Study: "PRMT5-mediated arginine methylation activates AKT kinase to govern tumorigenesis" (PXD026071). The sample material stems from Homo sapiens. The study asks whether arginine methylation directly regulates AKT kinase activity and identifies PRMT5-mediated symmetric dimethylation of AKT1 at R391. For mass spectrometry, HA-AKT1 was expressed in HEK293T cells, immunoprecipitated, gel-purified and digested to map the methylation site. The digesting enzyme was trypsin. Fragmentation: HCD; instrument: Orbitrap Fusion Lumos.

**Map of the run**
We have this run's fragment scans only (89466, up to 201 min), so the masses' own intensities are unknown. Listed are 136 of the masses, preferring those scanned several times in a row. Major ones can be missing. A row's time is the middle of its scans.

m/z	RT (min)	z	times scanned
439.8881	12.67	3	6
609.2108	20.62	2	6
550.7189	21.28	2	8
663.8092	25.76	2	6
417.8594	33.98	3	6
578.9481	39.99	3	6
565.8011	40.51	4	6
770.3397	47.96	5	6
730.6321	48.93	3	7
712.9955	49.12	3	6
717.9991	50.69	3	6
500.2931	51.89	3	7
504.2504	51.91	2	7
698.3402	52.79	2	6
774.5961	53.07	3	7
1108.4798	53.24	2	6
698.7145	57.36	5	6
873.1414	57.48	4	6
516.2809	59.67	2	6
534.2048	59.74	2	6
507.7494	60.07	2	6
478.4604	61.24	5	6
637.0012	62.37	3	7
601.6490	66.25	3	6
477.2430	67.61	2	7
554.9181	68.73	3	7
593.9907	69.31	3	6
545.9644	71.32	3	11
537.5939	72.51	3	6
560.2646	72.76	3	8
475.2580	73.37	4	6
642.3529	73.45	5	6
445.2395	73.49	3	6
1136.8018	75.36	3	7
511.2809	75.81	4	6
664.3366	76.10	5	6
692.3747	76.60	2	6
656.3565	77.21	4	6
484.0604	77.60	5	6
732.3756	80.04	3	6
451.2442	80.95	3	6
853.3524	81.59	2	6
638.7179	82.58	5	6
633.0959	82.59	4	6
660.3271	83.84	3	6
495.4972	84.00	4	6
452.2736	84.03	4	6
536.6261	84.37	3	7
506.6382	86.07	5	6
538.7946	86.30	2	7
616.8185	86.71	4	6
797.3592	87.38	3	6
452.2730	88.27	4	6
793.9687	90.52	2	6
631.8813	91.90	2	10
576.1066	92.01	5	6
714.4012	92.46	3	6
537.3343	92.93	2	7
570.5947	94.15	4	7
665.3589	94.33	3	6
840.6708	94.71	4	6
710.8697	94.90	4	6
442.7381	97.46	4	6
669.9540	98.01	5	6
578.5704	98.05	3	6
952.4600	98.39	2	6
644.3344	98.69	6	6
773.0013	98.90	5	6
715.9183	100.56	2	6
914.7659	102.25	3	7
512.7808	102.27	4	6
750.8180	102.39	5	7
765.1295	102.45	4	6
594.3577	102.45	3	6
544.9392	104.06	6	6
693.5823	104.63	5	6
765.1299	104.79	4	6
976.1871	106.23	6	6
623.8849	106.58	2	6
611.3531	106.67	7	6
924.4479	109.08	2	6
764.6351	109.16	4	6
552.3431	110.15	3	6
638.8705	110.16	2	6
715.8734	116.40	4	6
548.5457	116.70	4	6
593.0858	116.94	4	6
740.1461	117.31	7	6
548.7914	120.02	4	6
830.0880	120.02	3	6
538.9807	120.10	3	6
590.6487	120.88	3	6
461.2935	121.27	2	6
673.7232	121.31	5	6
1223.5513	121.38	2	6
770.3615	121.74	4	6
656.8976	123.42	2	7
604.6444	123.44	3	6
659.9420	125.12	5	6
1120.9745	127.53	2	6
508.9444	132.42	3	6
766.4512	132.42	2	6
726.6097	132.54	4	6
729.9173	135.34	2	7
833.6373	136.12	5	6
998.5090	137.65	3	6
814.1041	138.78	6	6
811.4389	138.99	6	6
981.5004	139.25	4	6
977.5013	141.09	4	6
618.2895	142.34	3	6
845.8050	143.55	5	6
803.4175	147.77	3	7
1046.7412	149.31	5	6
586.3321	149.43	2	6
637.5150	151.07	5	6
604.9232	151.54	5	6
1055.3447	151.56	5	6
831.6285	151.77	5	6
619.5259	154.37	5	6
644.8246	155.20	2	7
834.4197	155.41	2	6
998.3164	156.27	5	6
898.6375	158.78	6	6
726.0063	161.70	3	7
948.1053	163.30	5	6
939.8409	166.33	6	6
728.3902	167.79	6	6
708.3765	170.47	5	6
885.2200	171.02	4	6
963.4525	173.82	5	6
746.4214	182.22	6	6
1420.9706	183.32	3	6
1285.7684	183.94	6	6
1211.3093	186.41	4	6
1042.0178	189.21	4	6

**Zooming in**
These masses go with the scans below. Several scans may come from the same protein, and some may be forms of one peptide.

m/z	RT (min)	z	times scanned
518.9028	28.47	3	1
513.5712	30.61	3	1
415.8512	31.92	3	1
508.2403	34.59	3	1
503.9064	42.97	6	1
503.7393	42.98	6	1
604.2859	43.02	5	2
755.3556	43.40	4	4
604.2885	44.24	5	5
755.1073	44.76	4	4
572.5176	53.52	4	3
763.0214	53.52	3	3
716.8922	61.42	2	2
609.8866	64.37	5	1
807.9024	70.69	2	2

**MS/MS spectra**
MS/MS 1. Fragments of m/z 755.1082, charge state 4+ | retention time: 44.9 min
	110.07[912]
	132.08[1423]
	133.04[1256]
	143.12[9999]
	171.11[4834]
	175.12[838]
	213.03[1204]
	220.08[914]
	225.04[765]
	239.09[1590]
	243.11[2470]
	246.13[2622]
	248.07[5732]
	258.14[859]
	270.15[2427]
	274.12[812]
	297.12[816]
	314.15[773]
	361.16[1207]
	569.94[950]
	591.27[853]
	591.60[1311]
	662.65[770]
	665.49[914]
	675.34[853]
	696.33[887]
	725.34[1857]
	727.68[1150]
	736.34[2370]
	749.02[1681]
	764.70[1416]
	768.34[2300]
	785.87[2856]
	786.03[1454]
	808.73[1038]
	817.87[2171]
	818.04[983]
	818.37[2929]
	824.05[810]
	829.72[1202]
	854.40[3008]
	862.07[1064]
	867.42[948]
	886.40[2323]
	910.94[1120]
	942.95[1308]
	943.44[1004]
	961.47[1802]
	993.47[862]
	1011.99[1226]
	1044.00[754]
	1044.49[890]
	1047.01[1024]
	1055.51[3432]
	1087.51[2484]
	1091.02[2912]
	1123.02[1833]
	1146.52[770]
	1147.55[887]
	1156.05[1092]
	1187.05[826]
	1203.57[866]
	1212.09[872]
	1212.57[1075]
Candidate sequences:
  AVSC(+57.02)LNQASTTLHVNC(+57.02)SHC(+57.02)KRPM(+15.99)SSR - 0.98
Protein: GATOR2 complex protein WDR24 (WDR24, Q96S15)
Peak annotations:
| m/z | ion |
|---|---|
| 110.07 | imm(H) |
| 133.04 | imm(C(cam)) |
| 143.12 | a2 |
| 171.11 | b2 |
| 175.12 | y1 |
| 258.14 | b3 |
| 314.15 | NQA internal |
| 361.16 | SC(+57.02)L internal |
| 591.27 | y14+++ |
| 591.60 | y14+++ iso1 |
| 662.65 | y16+++ |
| 696.33 | y17+++ |
| 725.34 | y18+++ |
| 736.34 | y12-CH4SO++ |
| 749.02 | y19+++ |
| 768.34 | y12++ |
| 785.87 | y13-CH4SO++ |
| 817.87 | y13++ |
| 818.37 | y13++ iso1 |
| 829.72 | y21+++ |
| 854.40 | y14-CH4SO++ |
| 867.42 | y22+++ |
| 886.40 | y14++ |
| 910.94 | y15-CH4SO++ |
| 942.95 | y15++ |
| 961.47 | y16-CH4SO++ |
| 993.47 | y16++ |
| 1011.99 | y17-CH4SO++ |
| 1044.00 | y17++ |
| 1055.51 | y18-CH4SO++ |
| 1087.51 | y18++ |
| 1091.02 | y19-CH4SO++ |
| 1123.02 | y19++ |
| 1187.05 | y20++ |

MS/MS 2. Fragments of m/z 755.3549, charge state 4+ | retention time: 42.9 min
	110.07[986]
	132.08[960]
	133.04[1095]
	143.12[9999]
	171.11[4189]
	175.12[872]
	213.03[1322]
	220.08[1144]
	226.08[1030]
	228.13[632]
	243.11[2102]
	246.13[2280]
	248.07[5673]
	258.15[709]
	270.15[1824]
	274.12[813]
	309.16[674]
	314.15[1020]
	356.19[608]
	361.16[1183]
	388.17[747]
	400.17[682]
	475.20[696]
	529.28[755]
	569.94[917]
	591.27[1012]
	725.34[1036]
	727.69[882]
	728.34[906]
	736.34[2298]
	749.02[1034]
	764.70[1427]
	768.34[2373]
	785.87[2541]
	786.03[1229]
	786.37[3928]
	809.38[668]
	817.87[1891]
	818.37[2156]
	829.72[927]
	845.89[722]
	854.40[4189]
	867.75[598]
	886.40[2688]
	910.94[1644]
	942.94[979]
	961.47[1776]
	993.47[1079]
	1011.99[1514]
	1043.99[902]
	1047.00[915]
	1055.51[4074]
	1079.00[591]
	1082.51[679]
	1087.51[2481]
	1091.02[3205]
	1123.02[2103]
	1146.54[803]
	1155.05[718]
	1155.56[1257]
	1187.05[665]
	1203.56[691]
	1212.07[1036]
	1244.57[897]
Candidate sequences:
  AVSC(+57.02)LNQASTTLHVNC(+57.02)SHC(+57.02)KRPM(+15.99)SSR with an M+1 precursor - 0.50
  AVSC(+57.02)LN(+0.98)QASTTLHVNC(+57.02)SHC(+57.02)KRPM(+15.99)SSR - 0.30
  AVSC(+57.02)LNQ(+0.98)ASTTLHVNC(+57.02)SHC(+57.02)KRPM(+15.99)SSR - 0.05
Protein: GATOR2 complex protein WDR24 (WDR24, Q96S15)
Peak annotations, assuming the first:
| m/z | ion |
|---|---|
| 110.07 | imm(H) |
| 133.04 | imm(C(cam)) |
| 143.12 | a2 |
| 171.11 | b2 |
| 175.12 | y1 |
| 258.15 | b3 |
| 314.15 | NQA internal |
| 356.19 | LNQ internal |
| 361.16 | SC(+57.02)L internal |
| 388.17 | C(+57.02)LN internal |
| 400.17 | b4-H2O |
| 475.20 | SC(+57.02)LN internal |
| 529.28 | y5-CH4SO |
| 591.27 | y14+++ |
| 725.34 | y18+++ |
| 736.34 | y12-CH4SO++ |
| 749.02 | y19+++ |
| 768.34 | y12++ |
| 785.87 | y13-CH4SO++ |
| 786.37 | y13-CH4SO++ iso1 |
| 817.87 | y13++ |
| 818.37 | y13++ iso1 |
| 829.72 | y21+++ |
| 854.40 | y14-CH4SO++ |
| 886.40 | y14++ |
| 910.94 | y15-CH4SO++ |
| 942.94 | y15++ |
| 961.47 | y16-CH4SO++ |
| 993.47 | y16++ |
| 1011.99 | y17-CH4SO++ |
| 1043.99 | y17++ |
| 1055.51 | y18-CH4SO++ |
| 1079.00 | y18-NH3++ |
| 1087.51 | y18++ |
| 1091.02 | y19-CH4SO++ |
| 1123.02 | y19++ |
| 1155.05 | y20-CH4SO++ |
| 1155.56 | y20-CH4SO++ iso1 |
| 1187.05 | y20++ |
| 1244.57 | y10-NH3 |

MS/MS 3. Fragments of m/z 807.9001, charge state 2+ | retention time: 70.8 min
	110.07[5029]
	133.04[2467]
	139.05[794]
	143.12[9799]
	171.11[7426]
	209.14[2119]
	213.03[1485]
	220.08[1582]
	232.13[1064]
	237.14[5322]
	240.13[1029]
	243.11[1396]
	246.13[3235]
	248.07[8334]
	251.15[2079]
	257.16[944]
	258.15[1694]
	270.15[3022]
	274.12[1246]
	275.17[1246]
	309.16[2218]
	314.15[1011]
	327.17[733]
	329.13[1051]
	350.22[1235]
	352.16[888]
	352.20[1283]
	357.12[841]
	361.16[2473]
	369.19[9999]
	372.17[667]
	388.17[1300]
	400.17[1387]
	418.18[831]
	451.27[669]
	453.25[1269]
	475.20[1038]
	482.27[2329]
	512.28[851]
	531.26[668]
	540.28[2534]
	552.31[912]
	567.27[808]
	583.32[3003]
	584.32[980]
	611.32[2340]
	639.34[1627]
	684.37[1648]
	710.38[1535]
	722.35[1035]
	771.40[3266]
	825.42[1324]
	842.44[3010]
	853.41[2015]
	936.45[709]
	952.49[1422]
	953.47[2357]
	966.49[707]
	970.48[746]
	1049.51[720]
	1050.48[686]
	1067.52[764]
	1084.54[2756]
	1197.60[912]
Candidate sequences:
  AVSC(+57.02)LNQASTTLHVN - 0.99
Protein: GATOR2 complex protein WDR24 (WDR24, Q96S15)
Peak annotations:
| m/z | ion |
|---|---|
| 110.07 | imm(H) |
| 133.04 | imm(C(cam)) |
| 143.12 | a2 |
| 171.11 | b2 |
| 209.14 | HV-CO internal |
| 220.08 | SC(+57.02)-CO internal |
| 232.13 | y2 |
| 237.14 | HV internal |
| 240.13 | b3-H2O |
| 243.11 | NQ internal |
| 246.13 | C(+57.02)L-CO internal |
| 248.07 | SC(+57.02) internal |
| 251.15 | LH internal |
| 258.15 | b3 |
| 274.12 | C(+57.02)L internal |
| 314.15 | NQA internal |
| 350.22 | LHV internal |
| 352.16 | y3-NH3 |
| 352.20 | TLH internal |
| 361.16 | SC(+57.02)L internal |
| 369.19 | y3 |
| 388.17 | C(+57.02)LN internal |
| 400.17 | b4-H2O |
| 418.18 | b4 |
| 451.27 | TLHV internal |
| 453.25 | TTLH internal |
| 475.20 | SC(+57.02)LN internal |
| 482.27 | y4 |
| 531.26 | b5 |
| 583.32 | y5 |
| 684.37 | y6 |
| 771.40 | y7 |
| 825.42 | y8-NH3 |
| 842.44 | y8 |
| 952.49 | y9-H2O |
| 953.47 | y9-NH3 |
| 1067.52 | y10-NH3 |
| 1084.54 | y10 |

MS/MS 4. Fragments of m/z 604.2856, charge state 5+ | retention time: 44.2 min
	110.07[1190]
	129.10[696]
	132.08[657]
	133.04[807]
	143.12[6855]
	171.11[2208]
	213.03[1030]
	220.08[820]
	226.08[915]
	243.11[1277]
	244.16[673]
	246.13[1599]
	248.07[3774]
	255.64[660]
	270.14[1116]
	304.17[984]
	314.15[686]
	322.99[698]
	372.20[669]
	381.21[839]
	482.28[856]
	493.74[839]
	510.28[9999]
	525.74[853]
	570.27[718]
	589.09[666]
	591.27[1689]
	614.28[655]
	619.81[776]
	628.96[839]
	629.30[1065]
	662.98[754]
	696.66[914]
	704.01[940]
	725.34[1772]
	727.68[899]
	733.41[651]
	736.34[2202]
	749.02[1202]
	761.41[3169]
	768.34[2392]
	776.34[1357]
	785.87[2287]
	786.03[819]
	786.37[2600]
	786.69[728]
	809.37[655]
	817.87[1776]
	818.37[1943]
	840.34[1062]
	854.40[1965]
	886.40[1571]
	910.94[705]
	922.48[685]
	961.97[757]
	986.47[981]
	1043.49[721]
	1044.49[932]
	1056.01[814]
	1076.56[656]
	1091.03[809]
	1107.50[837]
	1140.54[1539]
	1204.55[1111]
Candidate sequences:
  AVSC(+57.02)LNQASTTLHVNC(+57.02)SHC(+57.02)KRPM(+15.99)SSR - 0.35
Protein: GATOR2 complex protein WDR24 (WDR24, Q96S15), if the peptide is right
Peak annotations:
| m/z | ion |
|---|---|
| 110.07 | imm(H) |
| 133.04 | imm(C(cam)) |
| 143.12 | a2 |
| 171.11 | b2 |
| 314.15 | NQA internal |
| 591.27 | y14+++ |
| 628.96 | y15+++ |
| 629.30 | y15+++ iso1 |
| 725.34 | y18+++ |
| 736.34 | y12-CH4SO++ |
| 749.02 | y19+++ |
| 768.34 | y12++ |
| 785.87 | y13-CH4SO++ |
| 786.37 | y13-CH4SO++ iso1 |
| 817.87 | y13++ |
| 818.37 | y13++ iso1 |
| 854.40 | y14-CH4SO++ |
| 886.40 | y14++ |
| 1204.55 | b21-NH3++ |

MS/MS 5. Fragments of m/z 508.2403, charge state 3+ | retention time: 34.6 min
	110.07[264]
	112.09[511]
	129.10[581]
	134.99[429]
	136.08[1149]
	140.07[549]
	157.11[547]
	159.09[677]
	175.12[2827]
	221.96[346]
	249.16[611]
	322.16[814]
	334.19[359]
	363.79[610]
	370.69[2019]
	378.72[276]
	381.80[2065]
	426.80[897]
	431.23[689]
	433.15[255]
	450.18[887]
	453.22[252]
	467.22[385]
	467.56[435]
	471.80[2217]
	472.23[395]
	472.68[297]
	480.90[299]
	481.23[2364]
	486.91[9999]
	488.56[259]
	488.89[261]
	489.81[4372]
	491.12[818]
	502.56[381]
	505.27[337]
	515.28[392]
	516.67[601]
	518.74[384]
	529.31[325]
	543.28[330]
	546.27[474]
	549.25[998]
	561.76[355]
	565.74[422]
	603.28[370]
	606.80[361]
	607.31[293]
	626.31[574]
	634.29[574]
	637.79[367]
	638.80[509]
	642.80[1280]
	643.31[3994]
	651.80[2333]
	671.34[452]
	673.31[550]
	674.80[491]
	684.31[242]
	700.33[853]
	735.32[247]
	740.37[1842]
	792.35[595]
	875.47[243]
Candidate sequences:
  RPM(+15.99)SSRGWVC(+57.02)DR - 0.90
Protein: GATOR2 complex protein WDR24 (WDR24, Q96S15)
Peak annotations:
| m/z | ion |
|---|---|
| 112.09 | imm(R-NH3) |
| 157.11 | y1-H2O |
| 159.09 | imm(W) |
| 175.12 | y1 |
| 433.15 | y3-NH3 |
| 450.18 | y3 |
| 486.91 | parent-CH4SO+++ |
| 502.56 | parent-NH3+++ |
| 549.25 | y4 |
| 561.76 | y9++ |
| 674.80 | b11++ |
| 735.32 | y5 |
| 792.35 | y6 |

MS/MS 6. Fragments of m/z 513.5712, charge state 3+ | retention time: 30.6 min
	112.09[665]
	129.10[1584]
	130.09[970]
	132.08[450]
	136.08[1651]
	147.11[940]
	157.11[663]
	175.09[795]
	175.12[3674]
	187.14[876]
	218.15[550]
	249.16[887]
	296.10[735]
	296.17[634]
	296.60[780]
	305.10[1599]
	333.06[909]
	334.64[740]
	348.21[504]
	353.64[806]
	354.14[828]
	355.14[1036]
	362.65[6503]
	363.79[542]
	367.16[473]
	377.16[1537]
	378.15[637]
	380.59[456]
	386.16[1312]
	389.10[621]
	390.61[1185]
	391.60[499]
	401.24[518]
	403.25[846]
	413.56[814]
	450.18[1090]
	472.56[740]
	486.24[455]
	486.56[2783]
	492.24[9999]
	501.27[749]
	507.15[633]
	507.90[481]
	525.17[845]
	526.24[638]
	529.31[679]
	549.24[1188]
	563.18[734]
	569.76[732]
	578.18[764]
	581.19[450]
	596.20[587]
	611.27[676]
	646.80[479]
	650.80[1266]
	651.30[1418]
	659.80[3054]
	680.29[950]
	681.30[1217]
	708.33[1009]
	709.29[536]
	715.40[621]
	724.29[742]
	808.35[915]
Candidate sequences:
  RPM(+15.99)SSRGW(+15.99)VC(+57.02)DR - 0.35
Protein: GATOR2 complex protein WDR24 (WDR24, Q96S15), if the peptide is right
Peak annotations:
| m/z | ion |
|---|---|
| 112.09 | imm(R-NH3) |
| 157.11 | y1-H2O |
| 175.12 | y1 |
| 367.16 | y5-H2O++ |
| 450.18 | y3 |
| 492.24 | parent-CH4SO+++ |
| 507.90 | parent-NH3+++ |
| 526.24 | y8++ |
| 549.24 | y4 |
| 569.76 | y9++ |
| 808.35 | y6 |

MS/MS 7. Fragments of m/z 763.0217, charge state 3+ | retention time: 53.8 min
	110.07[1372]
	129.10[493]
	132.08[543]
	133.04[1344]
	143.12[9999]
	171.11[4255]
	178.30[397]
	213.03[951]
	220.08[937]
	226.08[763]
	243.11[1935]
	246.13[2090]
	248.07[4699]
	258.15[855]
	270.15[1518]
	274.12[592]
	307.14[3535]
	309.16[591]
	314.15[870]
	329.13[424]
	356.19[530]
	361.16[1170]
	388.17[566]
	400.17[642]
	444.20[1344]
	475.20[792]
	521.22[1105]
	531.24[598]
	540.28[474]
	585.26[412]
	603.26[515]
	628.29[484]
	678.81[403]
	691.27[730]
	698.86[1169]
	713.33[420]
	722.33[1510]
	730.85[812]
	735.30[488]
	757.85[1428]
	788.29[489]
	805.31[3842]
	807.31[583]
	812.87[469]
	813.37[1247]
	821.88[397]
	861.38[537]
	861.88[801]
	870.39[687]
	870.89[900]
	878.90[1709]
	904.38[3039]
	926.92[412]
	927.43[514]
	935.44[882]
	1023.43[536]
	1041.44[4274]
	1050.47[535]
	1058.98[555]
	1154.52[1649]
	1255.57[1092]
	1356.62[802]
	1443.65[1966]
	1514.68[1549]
Against scan 3, the neutral mass is about 672.26 Da heavier. The peaks in common include that scan's b2 and b3. Moved by the same mass: scan 3's y2 to 904.38 (y7 here), y3 to 1041.44 (y8 here), y4 to 1154.52 (y9 here), y5 to 1255.57 (y10 here), y6 to 1356.62 (y11 here).
Candidate sequences:
  AVSC(+57.02)LNQASTTLHVNC(+57.02)SHC(+57.02)K - 0.99
Protein: GATOR2 complex protein WDR24 (WDR24, Q96S15)
Peak annotations:
| m/z | ion |
|---|---|
| 110.07 | imm(H) |
| 129.10 | y1-H2O |
| 133.04 | imm(C(cam)) |
| 143.12 | a2 |
| 171.11 | b2 |
| 220.08 | SC(+57.02)-CO internal |
| 243.11 | NQ internal |
| 246.13 | C(+57.02)L-CO internal |
| 248.07 | SC(+57.02) internal |
| 258.15 | b3 |
| 274.12 | C(+57.02)L internal |
| 307.14 | y2 |
| 314.15 | NQA internal |
| 356.19 | LNQ internal |
| 361.16 | SC(+57.02)L internal |
| 388.17 | C(+57.02)LN internal |
| 400.17 | b4-H2O |
| 444.20 | y3 |
| 475.20 | SC(+57.02)LN internal |
| 521.22 | y8++ |
| 531.24 | y4 |
| 628.29 | y10++ |
| 678.81 | y11++ |
| 691.27 | y5 |
| 713.33 | y12-H2O++ |
| 722.33 | y12++ |
| 757.85 | y13++ |
| 788.29 | y6-NH3 |
| 805.31 | y6 |
| 812.87 | y14-H2O++ |
| 813.37 | y14-NH3++ |
| 821.88 | y14++ |
| 870.39 | b16-NH3++ |
| 870.89 | b16-NH3++ iso1 |
| 904.38 | y7 |
| 926.92 | y16-NH3++ |
| 927.43 | y16-NH3++ iso1 |
| 935.44 | y16++ |
| 1023.43 | y8-H2O |
| 1041.44 | y8 |
| 1050.47 | y18-NH3++ |
| 1058.98 | y18++ |
| 1154.52 | y9 |
| 1255.57 | y10 |
| 1356.62 | y11 |
| 1443.65 | y12 |
| 1514.68 | y13 |

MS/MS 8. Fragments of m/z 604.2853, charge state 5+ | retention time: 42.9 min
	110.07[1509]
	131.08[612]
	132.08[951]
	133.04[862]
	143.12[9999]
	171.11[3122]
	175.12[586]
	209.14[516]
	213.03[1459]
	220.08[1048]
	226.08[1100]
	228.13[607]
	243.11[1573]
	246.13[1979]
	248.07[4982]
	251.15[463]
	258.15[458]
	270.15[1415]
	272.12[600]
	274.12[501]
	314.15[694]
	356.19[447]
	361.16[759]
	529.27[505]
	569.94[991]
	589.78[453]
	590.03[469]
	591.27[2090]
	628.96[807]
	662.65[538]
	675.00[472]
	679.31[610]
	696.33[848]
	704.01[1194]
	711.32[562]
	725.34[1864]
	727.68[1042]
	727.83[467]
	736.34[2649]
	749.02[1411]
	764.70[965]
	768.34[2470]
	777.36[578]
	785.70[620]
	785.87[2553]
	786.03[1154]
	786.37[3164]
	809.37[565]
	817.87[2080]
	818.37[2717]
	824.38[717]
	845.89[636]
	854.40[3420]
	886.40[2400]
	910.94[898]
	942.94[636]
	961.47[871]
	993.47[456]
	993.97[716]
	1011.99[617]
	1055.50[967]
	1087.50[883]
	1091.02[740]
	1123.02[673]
Same neutral mass as scan 1, in a different charge state, but 2 min earlier. Shared peaks include scan 1's y15++, y16++, y16+++, y17+++, y18++, y18+++, y19++ and y19+++.
Candidate sequences:
  AVSC(+57.02)LNQASTTLHVNC(+57.02)SHC(+57.02)KRPM(+15.99)SSR - 0.90
Protein: GATOR2 complex protein WDR24 (WDR24, Q96S15)
Peak annotations:
| m/z | ion |
|---|---|
| 110.07 | imm(H) |
| 133.04 | imm(C(cam)) |
| 143.12 | a2 |
| 171.11 | b2 |
| 175.12 | y1 |
| 220.08 | SC(+57.02)-CO internal |
| 228.13 | LN internal |
| 243.11 | NQ internal |
| 246.13 | C(+57.02)L-CO internal |
| 248.07 | SC(+57.02) internal |
| 251.15 | LH internal |
| 258.15 | b3 |
| 274.12 | C(+57.02)L internal |
| 314.15 | NQA internal |
| 356.19 | LNQ internal |
| 361.16 | SC(+57.02)L internal |
| 529.27 | y5-CH4SO |
| 591.27 | y14+++ |
| 628.96 | y15+++ |
| 662.65 | y16+++ |
| 679.31 | y11-CH4SO++ |
| 696.33 | y17+++ |
| 711.32 | y11++ |
| 725.34 | y18+++ |
| 736.34 | y12-CH4SO++ |
| 749.02 | y19+++ |
| 768.34 | y12++ |
| 785.87 | y13-CH4SO++ |
| 786.37 | y13-CH4SO++ iso1 |
| 817.87 | y13++ |
| 818.37 | y13++ iso1 |
| 854.40 | y14-CH4SO++ |
| 886.40 | y14++ |
| 910.94 | y15-CH4SO++ |
| 942.94 | y15++ |
| 961.47 | y16-CH4SO++ |
| 993.47 | y16++ |
| 993.97 | y16++ iso1 |
| 1055.50 | y18-CH4SO++ |
| 1087.50 | y18++ |
| 1091.02 | y19-CH4SO++ |
| 1123.02 | y19++ |

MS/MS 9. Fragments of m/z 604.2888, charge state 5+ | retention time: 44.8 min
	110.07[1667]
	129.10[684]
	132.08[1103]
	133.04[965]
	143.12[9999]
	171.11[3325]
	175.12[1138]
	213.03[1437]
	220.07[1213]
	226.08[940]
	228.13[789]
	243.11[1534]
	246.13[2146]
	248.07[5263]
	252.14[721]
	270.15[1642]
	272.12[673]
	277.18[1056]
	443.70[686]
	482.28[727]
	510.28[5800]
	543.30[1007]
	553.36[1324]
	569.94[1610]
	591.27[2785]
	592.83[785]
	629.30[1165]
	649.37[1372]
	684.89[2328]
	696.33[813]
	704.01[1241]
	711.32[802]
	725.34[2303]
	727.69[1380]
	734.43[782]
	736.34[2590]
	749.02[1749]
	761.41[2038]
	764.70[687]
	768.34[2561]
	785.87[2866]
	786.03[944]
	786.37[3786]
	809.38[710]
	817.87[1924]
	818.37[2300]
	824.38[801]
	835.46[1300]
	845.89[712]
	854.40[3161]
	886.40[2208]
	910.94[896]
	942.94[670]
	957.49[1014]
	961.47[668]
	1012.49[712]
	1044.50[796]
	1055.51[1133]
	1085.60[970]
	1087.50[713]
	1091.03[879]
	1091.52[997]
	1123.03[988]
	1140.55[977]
The same neutral mass as scan 1, in a different charge state and at about the same time. The peaks in common include scan 1's y14++, y14+++, y15++, y17+++, y18++, y18+++, y19++ and y19+++.
Candidate sequences:
  AVSC(+57.02)LNQASTTLHVNC(+57.02)SHC(+57.02)KRPM(+15.99)SSR - 0.90
Protein: GATOR2 complex protein WDR24 (WDR24, Q96S15)
Peak annotations:
| m/z | ion |
|---|---|
| 110.07 | imm(H) |
| 133.04 | imm(C(cam)) |
| 143.12 | a2 |
| 171.11 | b2 |
| 175.12 | y1 |
| 591.27 | y14+++ |
| 696.33 | y17+++ |
| 711.32 | y11++ |
| 725.34 | y18+++ |
| 736.34 | y12-CH4SO++ |
| 749.02 | y19+++ |
| 768.34 | y12++ |
| 785.87 | y13-CH4SO++ |
| 786.37 | y13-CH4SO++ iso1 |
| 817.87 | y13++ |
| 818.37 | y13++ iso1 |
| 854.40 | y14-CH4SO++ |
| 886.40 | y14++ |
| 910.94 | y15-CH4SO++ |
| 942.94 | y15++ |
| 1055.51 | y18-CH4SO++ |
| 1087.50 | y18++ |
| 1091.03 | y19-CH4SO++ |
| 1123.03 | y19++ |

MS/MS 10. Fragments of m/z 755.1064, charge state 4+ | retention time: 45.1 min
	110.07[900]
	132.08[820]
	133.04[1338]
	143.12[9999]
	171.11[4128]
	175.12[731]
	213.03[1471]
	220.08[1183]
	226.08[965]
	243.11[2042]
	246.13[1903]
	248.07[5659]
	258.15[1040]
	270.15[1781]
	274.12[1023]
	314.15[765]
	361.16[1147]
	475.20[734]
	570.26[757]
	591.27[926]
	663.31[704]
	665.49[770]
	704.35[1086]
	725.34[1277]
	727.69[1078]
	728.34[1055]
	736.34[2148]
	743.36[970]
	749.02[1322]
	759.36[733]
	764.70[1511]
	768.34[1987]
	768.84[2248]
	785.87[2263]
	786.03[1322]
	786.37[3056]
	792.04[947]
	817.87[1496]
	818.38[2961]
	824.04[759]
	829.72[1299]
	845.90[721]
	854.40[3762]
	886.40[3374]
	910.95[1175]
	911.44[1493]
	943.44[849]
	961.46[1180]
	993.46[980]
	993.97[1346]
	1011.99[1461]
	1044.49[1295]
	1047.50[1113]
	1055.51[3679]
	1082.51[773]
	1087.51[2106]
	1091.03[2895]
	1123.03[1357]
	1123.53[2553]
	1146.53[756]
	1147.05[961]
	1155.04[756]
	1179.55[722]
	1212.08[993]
The same neutral mass as scan 8, at another charge, but 2 min later. Recurring here: that scan's y13++, y14++, y14+++, y16++, y18++, y18+++, y19++ and y19+++.
Candidate sequences:
  AVSC(+57.02)LNQASTTLHVNC(+57.02)SHC(+57.02)KRPM(+15.99)SSR - 0.90
Protein: GATOR2 complex protein WDR24 (WDR24, Q96S15)
Peak annotations:
| m/z | ion |
|---|---|
| 110.07 | imm(H) |
| 133.04 | imm(C(cam)) |
| 143.12 | a2 |
| 171.11 | b2 |
| 175.12 | y1 |
| 258.15 | b3 |
| 314.15 | NQA internal |
| 361.16 | SC(+57.02)L internal |
| 475.20 | SC(+57.02)LN internal |
| 591.27 | y14+++ |
| 725.34 | y18+++ |
| 736.34 | y12-CH4SO++ |
| 749.02 | y19+++ |
| 768.34 | y12++ |
| 768.84 | y12++ iso1 |
| 785.87 | y13-CH4SO++ |
| 786.37 | y13-CH4SO++ iso1 |
| 817.87 | y13++ |
| 829.72 | y21+++ |
| 854.40 | y14-CH4SO++ |
| 886.40 | y14++ |
| 993.46 | y16++ |
| 993.97 | y16++ iso1 |
| 1055.51 | y18-CH4SO++ |
| 1087.51 | y18++ |
| 1091.03 | y19-CH4SO++ |
| 1123.03 | y19++ |
| 1123.53 | y19++ iso1 |

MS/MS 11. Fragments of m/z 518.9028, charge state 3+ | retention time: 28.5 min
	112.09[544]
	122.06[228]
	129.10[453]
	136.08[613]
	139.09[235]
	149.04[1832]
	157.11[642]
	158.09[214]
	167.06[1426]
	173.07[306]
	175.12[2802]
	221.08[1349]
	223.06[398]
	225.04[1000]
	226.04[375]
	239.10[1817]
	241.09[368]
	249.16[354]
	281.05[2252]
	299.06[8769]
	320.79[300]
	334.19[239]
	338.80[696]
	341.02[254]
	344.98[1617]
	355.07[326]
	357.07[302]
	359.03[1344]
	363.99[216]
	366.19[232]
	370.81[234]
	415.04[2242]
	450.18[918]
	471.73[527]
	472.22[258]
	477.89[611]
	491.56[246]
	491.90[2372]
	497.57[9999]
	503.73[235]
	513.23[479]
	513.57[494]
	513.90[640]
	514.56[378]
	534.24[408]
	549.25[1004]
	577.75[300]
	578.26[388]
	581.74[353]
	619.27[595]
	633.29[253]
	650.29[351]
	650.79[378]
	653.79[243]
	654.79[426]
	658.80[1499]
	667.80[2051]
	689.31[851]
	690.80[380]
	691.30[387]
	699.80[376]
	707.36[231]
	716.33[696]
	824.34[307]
Candidate sequences:
  RPM(+15.99)SSRGW(+31.99)VC(+57.02)DR - 0.40
Protein: GATOR2 complex protein WDR24 (WDR24, Q96S15), if the peptide is right
Peak annotations:
| m/z | ion |
|---|---|
| 112.09 | imm(R-NH3) |
| 157.11 | y1-H2O |
| 158.09 | y1-NH3 |
| 175.12 | y1 |
| 366.19 | b6++ |
| 450.18 | y3 |
| 497.57 | parent-CH4SO+++ |
| 503.73 | b8++ |
| 513.23 | parent-NH3+++ |
| 513.57 | parent-NH3+++ iso1 |
| 513.90 | parent-NH3+++ iso2 |
| 534.24 | y8++ |
| 549.25 | y4 |
| 577.75 | y9++ |
| 578.26 | y9++ iso1 |
| 633.29 | b10++ |
| 667.80 | y11-CH4SO++ |
| 690.80 | b11++ |
| 691.30 | y11-NH3++ |
| 699.80 | y11++ |
| 824.34 | y6 |

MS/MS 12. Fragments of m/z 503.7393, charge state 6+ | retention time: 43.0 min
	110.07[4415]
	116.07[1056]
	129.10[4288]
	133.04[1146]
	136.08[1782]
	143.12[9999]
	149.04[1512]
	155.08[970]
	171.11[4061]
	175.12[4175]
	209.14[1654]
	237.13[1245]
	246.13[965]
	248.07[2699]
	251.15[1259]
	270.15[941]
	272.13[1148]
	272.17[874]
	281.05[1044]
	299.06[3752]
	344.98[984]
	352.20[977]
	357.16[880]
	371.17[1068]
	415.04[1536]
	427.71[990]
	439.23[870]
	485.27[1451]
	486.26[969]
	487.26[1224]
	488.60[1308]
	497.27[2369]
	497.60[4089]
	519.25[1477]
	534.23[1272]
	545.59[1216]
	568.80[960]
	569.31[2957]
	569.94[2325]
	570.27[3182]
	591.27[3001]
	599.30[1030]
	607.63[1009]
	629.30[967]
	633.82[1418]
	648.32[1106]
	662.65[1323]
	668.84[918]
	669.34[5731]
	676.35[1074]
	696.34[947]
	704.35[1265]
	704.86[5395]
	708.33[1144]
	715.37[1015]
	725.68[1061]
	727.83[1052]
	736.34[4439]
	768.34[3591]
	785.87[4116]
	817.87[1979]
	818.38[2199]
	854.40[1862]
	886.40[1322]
The same neutral mass as scan 8, at another charge and at about the same time. Recurring here: that scan's b2, y1, y12++, y13++, y14++, y14+++, y16+++ and y17+++.
Candidate sequences:
  AVSC(+57.02)LNQASTTLHVNC(+57.02)SHC(+57.02)KRPM(+15.99)SSR - 0.90
Protein: GATOR2 complex protein WDR24 (WDR24, Q96S15)
Peak annotations:
| m/z | ion |
|---|---|
| 110.07 | imm(H) |
| 133.04 | imm(C(cam)) |
| 143.12 | a2 |
| 171.11 | b2 |
| 175.12 | y1 |
| 352.20 | TLH internal |
| 439.23 | y7++ |
| 487.26 | y8-CH4SO++ |
| 519.25 | y8++ |
| 545.59 | y13+++ |
| 591.27 | y14+++ |
| 662.65 | y16+++ |
| 696.34 | y17+++ |
| 736.34 | y12-CH4SO++ |
| 768.34 | y12++ |
| 785.87 | y13-CH4SO++ |
| 817.87 | y13++ |
| 818.38 | y13++ iso1 |
| 854.40 | y14-CH4SO++ |
| 886.40 | y14++ |

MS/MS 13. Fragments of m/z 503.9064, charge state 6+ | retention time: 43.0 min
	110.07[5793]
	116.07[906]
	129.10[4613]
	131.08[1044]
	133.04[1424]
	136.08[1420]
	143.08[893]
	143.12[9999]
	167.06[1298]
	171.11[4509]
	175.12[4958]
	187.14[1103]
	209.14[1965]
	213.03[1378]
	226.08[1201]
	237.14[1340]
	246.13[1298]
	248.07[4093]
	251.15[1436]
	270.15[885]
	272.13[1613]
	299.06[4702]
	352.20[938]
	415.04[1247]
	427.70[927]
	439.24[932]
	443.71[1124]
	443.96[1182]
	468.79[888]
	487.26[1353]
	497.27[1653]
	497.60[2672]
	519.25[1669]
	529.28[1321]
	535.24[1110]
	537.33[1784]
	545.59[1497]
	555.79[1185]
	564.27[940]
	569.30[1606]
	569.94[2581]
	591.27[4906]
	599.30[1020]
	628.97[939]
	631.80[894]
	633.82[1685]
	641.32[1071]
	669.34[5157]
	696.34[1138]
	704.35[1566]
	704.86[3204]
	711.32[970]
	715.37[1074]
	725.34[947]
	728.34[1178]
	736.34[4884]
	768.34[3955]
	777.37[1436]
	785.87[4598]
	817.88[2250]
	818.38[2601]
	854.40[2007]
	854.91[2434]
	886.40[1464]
Candidate sequences:
  AVSC(+57.02)LNQASTTLHVNC(+57.02)SHC(+57.02)KRPM(+15.99)SSR with an M+1 precursor - 0.80
  AVSC(+57.02)LN(+0.98)QASTTLHVNC(+57.02)SHC(+57.02)KRPM(+15.99)SSR - 0.05
Either deamidation, or the instrument picked a heavier isotope.
Protein: GATOR2 complex protein WDR24 (WDR24, Q96S15)
Peak annotations, assuming the first:
| m/z | ion |
|---|---|
| 110.07 | imm(H) |
| 133.04 | imm(C(cam)) |
| 143.12 | a2 |
| 171.11 | b2 |
| 175.12 | y1 |
| 352.20 | TLH internal |
| 439.24 | y7++ |
| 487.26 | y8-CH4SO++ |
| 519.25 | y8++ |
| 545.59 | y13+++ |
| 591.27 | y14+++ |
| 628.97 | y15+++ |
| 711.32 | y11++ |
| 725.34 | y18+++ |
| 736.34 | y12-CH4SO++ |
| 768.34 | y12++ |
| 785.87 | y13-CH4SO++ |
| 817.88 | y13++ |
| 818.38 | y13++ iso1 |
| 854.40 | y14-CH4SO++ |
| 854.91 | y14-CH4SO++ iso1 |
| 886.40 | y14++ |

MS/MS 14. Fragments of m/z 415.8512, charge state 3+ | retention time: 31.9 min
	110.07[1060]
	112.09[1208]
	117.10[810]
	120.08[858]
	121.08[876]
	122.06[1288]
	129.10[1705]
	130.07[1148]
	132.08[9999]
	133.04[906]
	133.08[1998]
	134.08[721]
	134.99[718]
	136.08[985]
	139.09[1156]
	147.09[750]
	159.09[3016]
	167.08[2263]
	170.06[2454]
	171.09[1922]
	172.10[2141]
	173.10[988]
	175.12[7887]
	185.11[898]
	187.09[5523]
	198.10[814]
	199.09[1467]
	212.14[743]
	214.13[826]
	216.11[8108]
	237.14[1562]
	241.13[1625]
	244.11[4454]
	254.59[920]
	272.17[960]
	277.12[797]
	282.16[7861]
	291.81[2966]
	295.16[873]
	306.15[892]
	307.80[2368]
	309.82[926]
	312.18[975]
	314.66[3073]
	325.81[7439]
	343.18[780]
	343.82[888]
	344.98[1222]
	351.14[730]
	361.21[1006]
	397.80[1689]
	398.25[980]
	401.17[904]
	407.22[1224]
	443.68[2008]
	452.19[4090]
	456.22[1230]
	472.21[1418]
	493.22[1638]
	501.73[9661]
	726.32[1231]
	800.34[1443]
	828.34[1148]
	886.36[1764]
Candidate sequences:
  GWVC(+57.02)DRC(+57.02)HR - 0.99
Protein: GATOR2 complex protein WDR24 (WDR24, Q96S15)
Peak annotations:
| m/z | ion |
|---|---|
| 110.07 | imm(H) |
| 112.09 | imm(R-NH3) |
| 133.04 | imm(C(cam)) |
| 159.09 | imm(W) |
| 175.12 | y1 |
| 216.11 | a2 |
| 244.11 | b2 |
| 295.16 | y2-NH3 |
| 306.15 | y4-NH3++ |
| 312.18 | y2 |
| 314.66 | y4++ |
| 343.18 | b3 |
| 443.68 | y6-NH3++ |
| 452.19 | y6++ |
| 472.21 | y3 |
| 493.22 | y7-NH3++ |
| 501.73 | y7++ |
| 726.32 | y5-NH3 |
| 886.36 | y6-NH3 |

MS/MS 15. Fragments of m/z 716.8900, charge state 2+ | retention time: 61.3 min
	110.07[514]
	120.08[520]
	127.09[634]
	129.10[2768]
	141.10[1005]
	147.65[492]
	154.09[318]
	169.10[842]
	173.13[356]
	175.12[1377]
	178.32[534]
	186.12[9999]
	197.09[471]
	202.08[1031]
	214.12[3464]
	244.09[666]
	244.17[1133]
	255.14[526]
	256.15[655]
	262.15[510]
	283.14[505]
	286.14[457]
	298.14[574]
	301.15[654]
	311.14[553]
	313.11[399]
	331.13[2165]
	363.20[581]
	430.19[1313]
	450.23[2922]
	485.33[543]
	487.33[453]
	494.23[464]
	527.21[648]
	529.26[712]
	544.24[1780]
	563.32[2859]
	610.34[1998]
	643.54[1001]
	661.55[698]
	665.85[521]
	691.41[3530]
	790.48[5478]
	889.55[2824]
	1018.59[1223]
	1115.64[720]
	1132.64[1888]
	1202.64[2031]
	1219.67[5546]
Candidate sequences:
  NVSNEVVKLSTSR - 0.99
Protein: GATOR2 complex protein WDR24 (WDR24, Q96S15)
Peak annotations:
| m/z | ion |
|---|---|
| 175.12 | y1 |
| 186.12 | a2 |
| 197.09 | b2-NH3 |
| 202.08 | SN internal |
| 214.12 | b2 |
| 244.09 | NE internal |
| 262.15 | y2 |
| 283.14 | b3-H2O |
| 301.15 | b3 |
| 313.11 | SNE-H2O internal |
| 331.13 | SNE internal |
| 363.20 | y3 |
| 430.19 | VSNE internal |
| 450.23 | y4 |
| 527.21 | b5-NH3 |
| 544.24 | b5 |
| 563.32 | y5 |
| 610.34 | y11++ |
| 691.41 | y6 |
| 790.48 | y7 |
| 889.55 | y8 |
| 1018.59 | y9 |
| 1132.64 | y10 |
| 1202.64 | y11-NH3 |
| 1219.67 | y11 |

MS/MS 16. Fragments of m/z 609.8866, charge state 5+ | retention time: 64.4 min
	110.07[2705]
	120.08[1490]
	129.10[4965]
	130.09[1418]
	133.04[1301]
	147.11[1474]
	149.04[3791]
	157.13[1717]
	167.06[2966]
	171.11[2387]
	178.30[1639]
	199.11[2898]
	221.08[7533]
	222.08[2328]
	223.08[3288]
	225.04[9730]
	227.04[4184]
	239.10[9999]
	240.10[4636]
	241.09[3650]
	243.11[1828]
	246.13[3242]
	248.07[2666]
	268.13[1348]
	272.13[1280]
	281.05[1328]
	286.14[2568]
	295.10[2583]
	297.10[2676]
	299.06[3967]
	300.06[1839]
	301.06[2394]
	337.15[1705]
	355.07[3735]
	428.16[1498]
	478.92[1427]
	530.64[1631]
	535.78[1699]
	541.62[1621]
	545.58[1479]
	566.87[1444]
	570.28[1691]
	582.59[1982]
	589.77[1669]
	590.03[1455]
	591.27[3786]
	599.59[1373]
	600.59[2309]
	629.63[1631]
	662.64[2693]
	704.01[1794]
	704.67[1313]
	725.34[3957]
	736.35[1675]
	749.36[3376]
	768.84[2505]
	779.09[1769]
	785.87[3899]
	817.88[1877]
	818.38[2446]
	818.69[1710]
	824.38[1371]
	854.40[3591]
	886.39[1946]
Candidate sequences: not identified

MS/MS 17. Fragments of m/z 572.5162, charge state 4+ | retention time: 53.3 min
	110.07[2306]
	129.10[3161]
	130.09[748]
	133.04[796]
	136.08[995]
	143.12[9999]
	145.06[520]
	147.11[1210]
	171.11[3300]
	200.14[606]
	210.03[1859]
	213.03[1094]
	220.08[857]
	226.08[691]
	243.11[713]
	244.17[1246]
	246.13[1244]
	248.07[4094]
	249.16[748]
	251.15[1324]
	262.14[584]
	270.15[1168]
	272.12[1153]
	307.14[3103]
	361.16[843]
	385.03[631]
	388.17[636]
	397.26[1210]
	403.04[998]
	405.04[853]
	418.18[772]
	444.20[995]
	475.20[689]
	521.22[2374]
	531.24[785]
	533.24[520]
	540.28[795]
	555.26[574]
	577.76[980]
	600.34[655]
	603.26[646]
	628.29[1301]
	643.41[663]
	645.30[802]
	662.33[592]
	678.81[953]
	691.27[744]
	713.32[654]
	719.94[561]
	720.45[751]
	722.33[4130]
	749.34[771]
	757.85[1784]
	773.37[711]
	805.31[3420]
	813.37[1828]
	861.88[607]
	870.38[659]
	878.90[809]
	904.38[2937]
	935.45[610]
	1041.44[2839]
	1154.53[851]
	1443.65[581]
Same neutral mass as scan 7, in a different charge state. The peaks in common include scan 7's y8++, y9, y10++, y11++, y12, y12++, y13++ and y16++.
Candidate sequences:
  AVSC(+57.02)LNQASTTLHVNC(+57.02)SHC(+57.02)K - 0.99
Protein: GATOR2 complex protein WDR24 (WDR24, Q96S15)
Peak annotations:
| m/z | ion |
|---|---|
| 110.07 | imm(H) |
| 129.10 | y1-H2O |
| 130.09 | y1-NH3 |
| 133.04 | imm(C(cam)) |
| 143.12 | a2 |
| 147.11 | y1 |
| 171.11 | b2 |
| 220.08 | SC(+57.02)-CO internal |
| 243.11 | NQ internal |
| 248.07 | SC(+57.02) internal |
| 251.15 | LH internal |
| 307.14 | y2 |
| 361.16 | SC(+57.02)L internal |
| 388.17 | C(+57.02)LN internal |
| 418.18 | b4 |
| 444.20 | y3 |
| 475.20 | SC(+57.02)LN internal |
| 521.22 | y8++ |
| 577.76 | y9++ |
| 628.29 | y10++ |
| 645.30 | b6 |
| 678.81 | y11++ |
| 691.27 | y5 |
| 713.32 | y12-H2O++ |
| 722.33 | y12++ |
| 749.34 | y13-NH3++ |
| 757.85 | y13++ |
| 773.37 | b7 |
| 805.31 | y6 |
| 813.37 | y14-NH3++ |
| 904.38 | y7 |
| 935.45 | y16++ |
| 1041.44 | y8 |
| 1154.53 | y9 |
| 1443.65 | y12 |

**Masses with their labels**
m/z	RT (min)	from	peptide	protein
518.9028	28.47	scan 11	RPM(+15.99)SSRGW(+31.99)VC(+57.02)DR (only a guess)	WDR24, if the peptide is right
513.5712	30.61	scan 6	RPM(+15.99)SSRGW(+15.99)VC(+57.02)DR (only a guess)	WDR24, if the peptide is right
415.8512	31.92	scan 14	GWVC(+57.02)DRC(+57.02)HR	WDR24
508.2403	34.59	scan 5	RPM(+15.99)SSRGWVC(+57.02)DR	WDR24
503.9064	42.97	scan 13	AVSC(+57.02)LNQASTTLHVNC(+57.02)SHC(+57.02)KRPM(+15.99)SSR with an M+1 precursor (uncertain)	WDR24
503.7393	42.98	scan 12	AVSC(+57.02)LNQASTTLHVNC(+57.02)SHC(+57.02)KRPM(+15.99)SSR	WDR24
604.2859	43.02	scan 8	AVSC(+57.02)LNQASTTLHVNC(+57.02)SHC(+57.02)KRPM(+15.99)SSR	WDR24
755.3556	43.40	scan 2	AVSC(+57.02)LNQASTTLHVNC(+57.02)SHC(+57.02)KRPM(+15.99)SSR with an M+1 precursor (modification uncertain)	WDR24
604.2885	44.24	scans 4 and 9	AVSC(+57.02)LNQASTTLHVNC(+57.02)SHC(+57.02)KRPM(+15.99)SSR	WDR24
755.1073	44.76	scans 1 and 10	AVSC(+57.02)LNQASTTLHVNC(+57.02)SHC(+57.02)KRPM(+15.99)SSR	WDR24
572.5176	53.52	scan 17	AVSC(+57.02)LNQASTTLHVNC(+57.02)SHC(+57.02)K	WDR24
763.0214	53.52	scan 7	AVSC(+57.02)LNQASTTLHVNC(+57.02)SHC(+57.02)K	WDR24
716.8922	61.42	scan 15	NVSNEVVKLSTSR	WDR24
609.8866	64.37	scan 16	unassigned	-
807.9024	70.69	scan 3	AVSC(+57.02)LNQASTTLHVN	WDR24

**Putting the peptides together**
- Scans 1, 2, 3, 5, 7, 8, 9, 10, 12, 13, 14, 15 and 17: 6 peptides of GATOR2 complex protein WDR24 (WDR24, Q96S15). These scans cover residues 691-738 of its 790 residues. Scans 4, 6 and 11 may belong here too.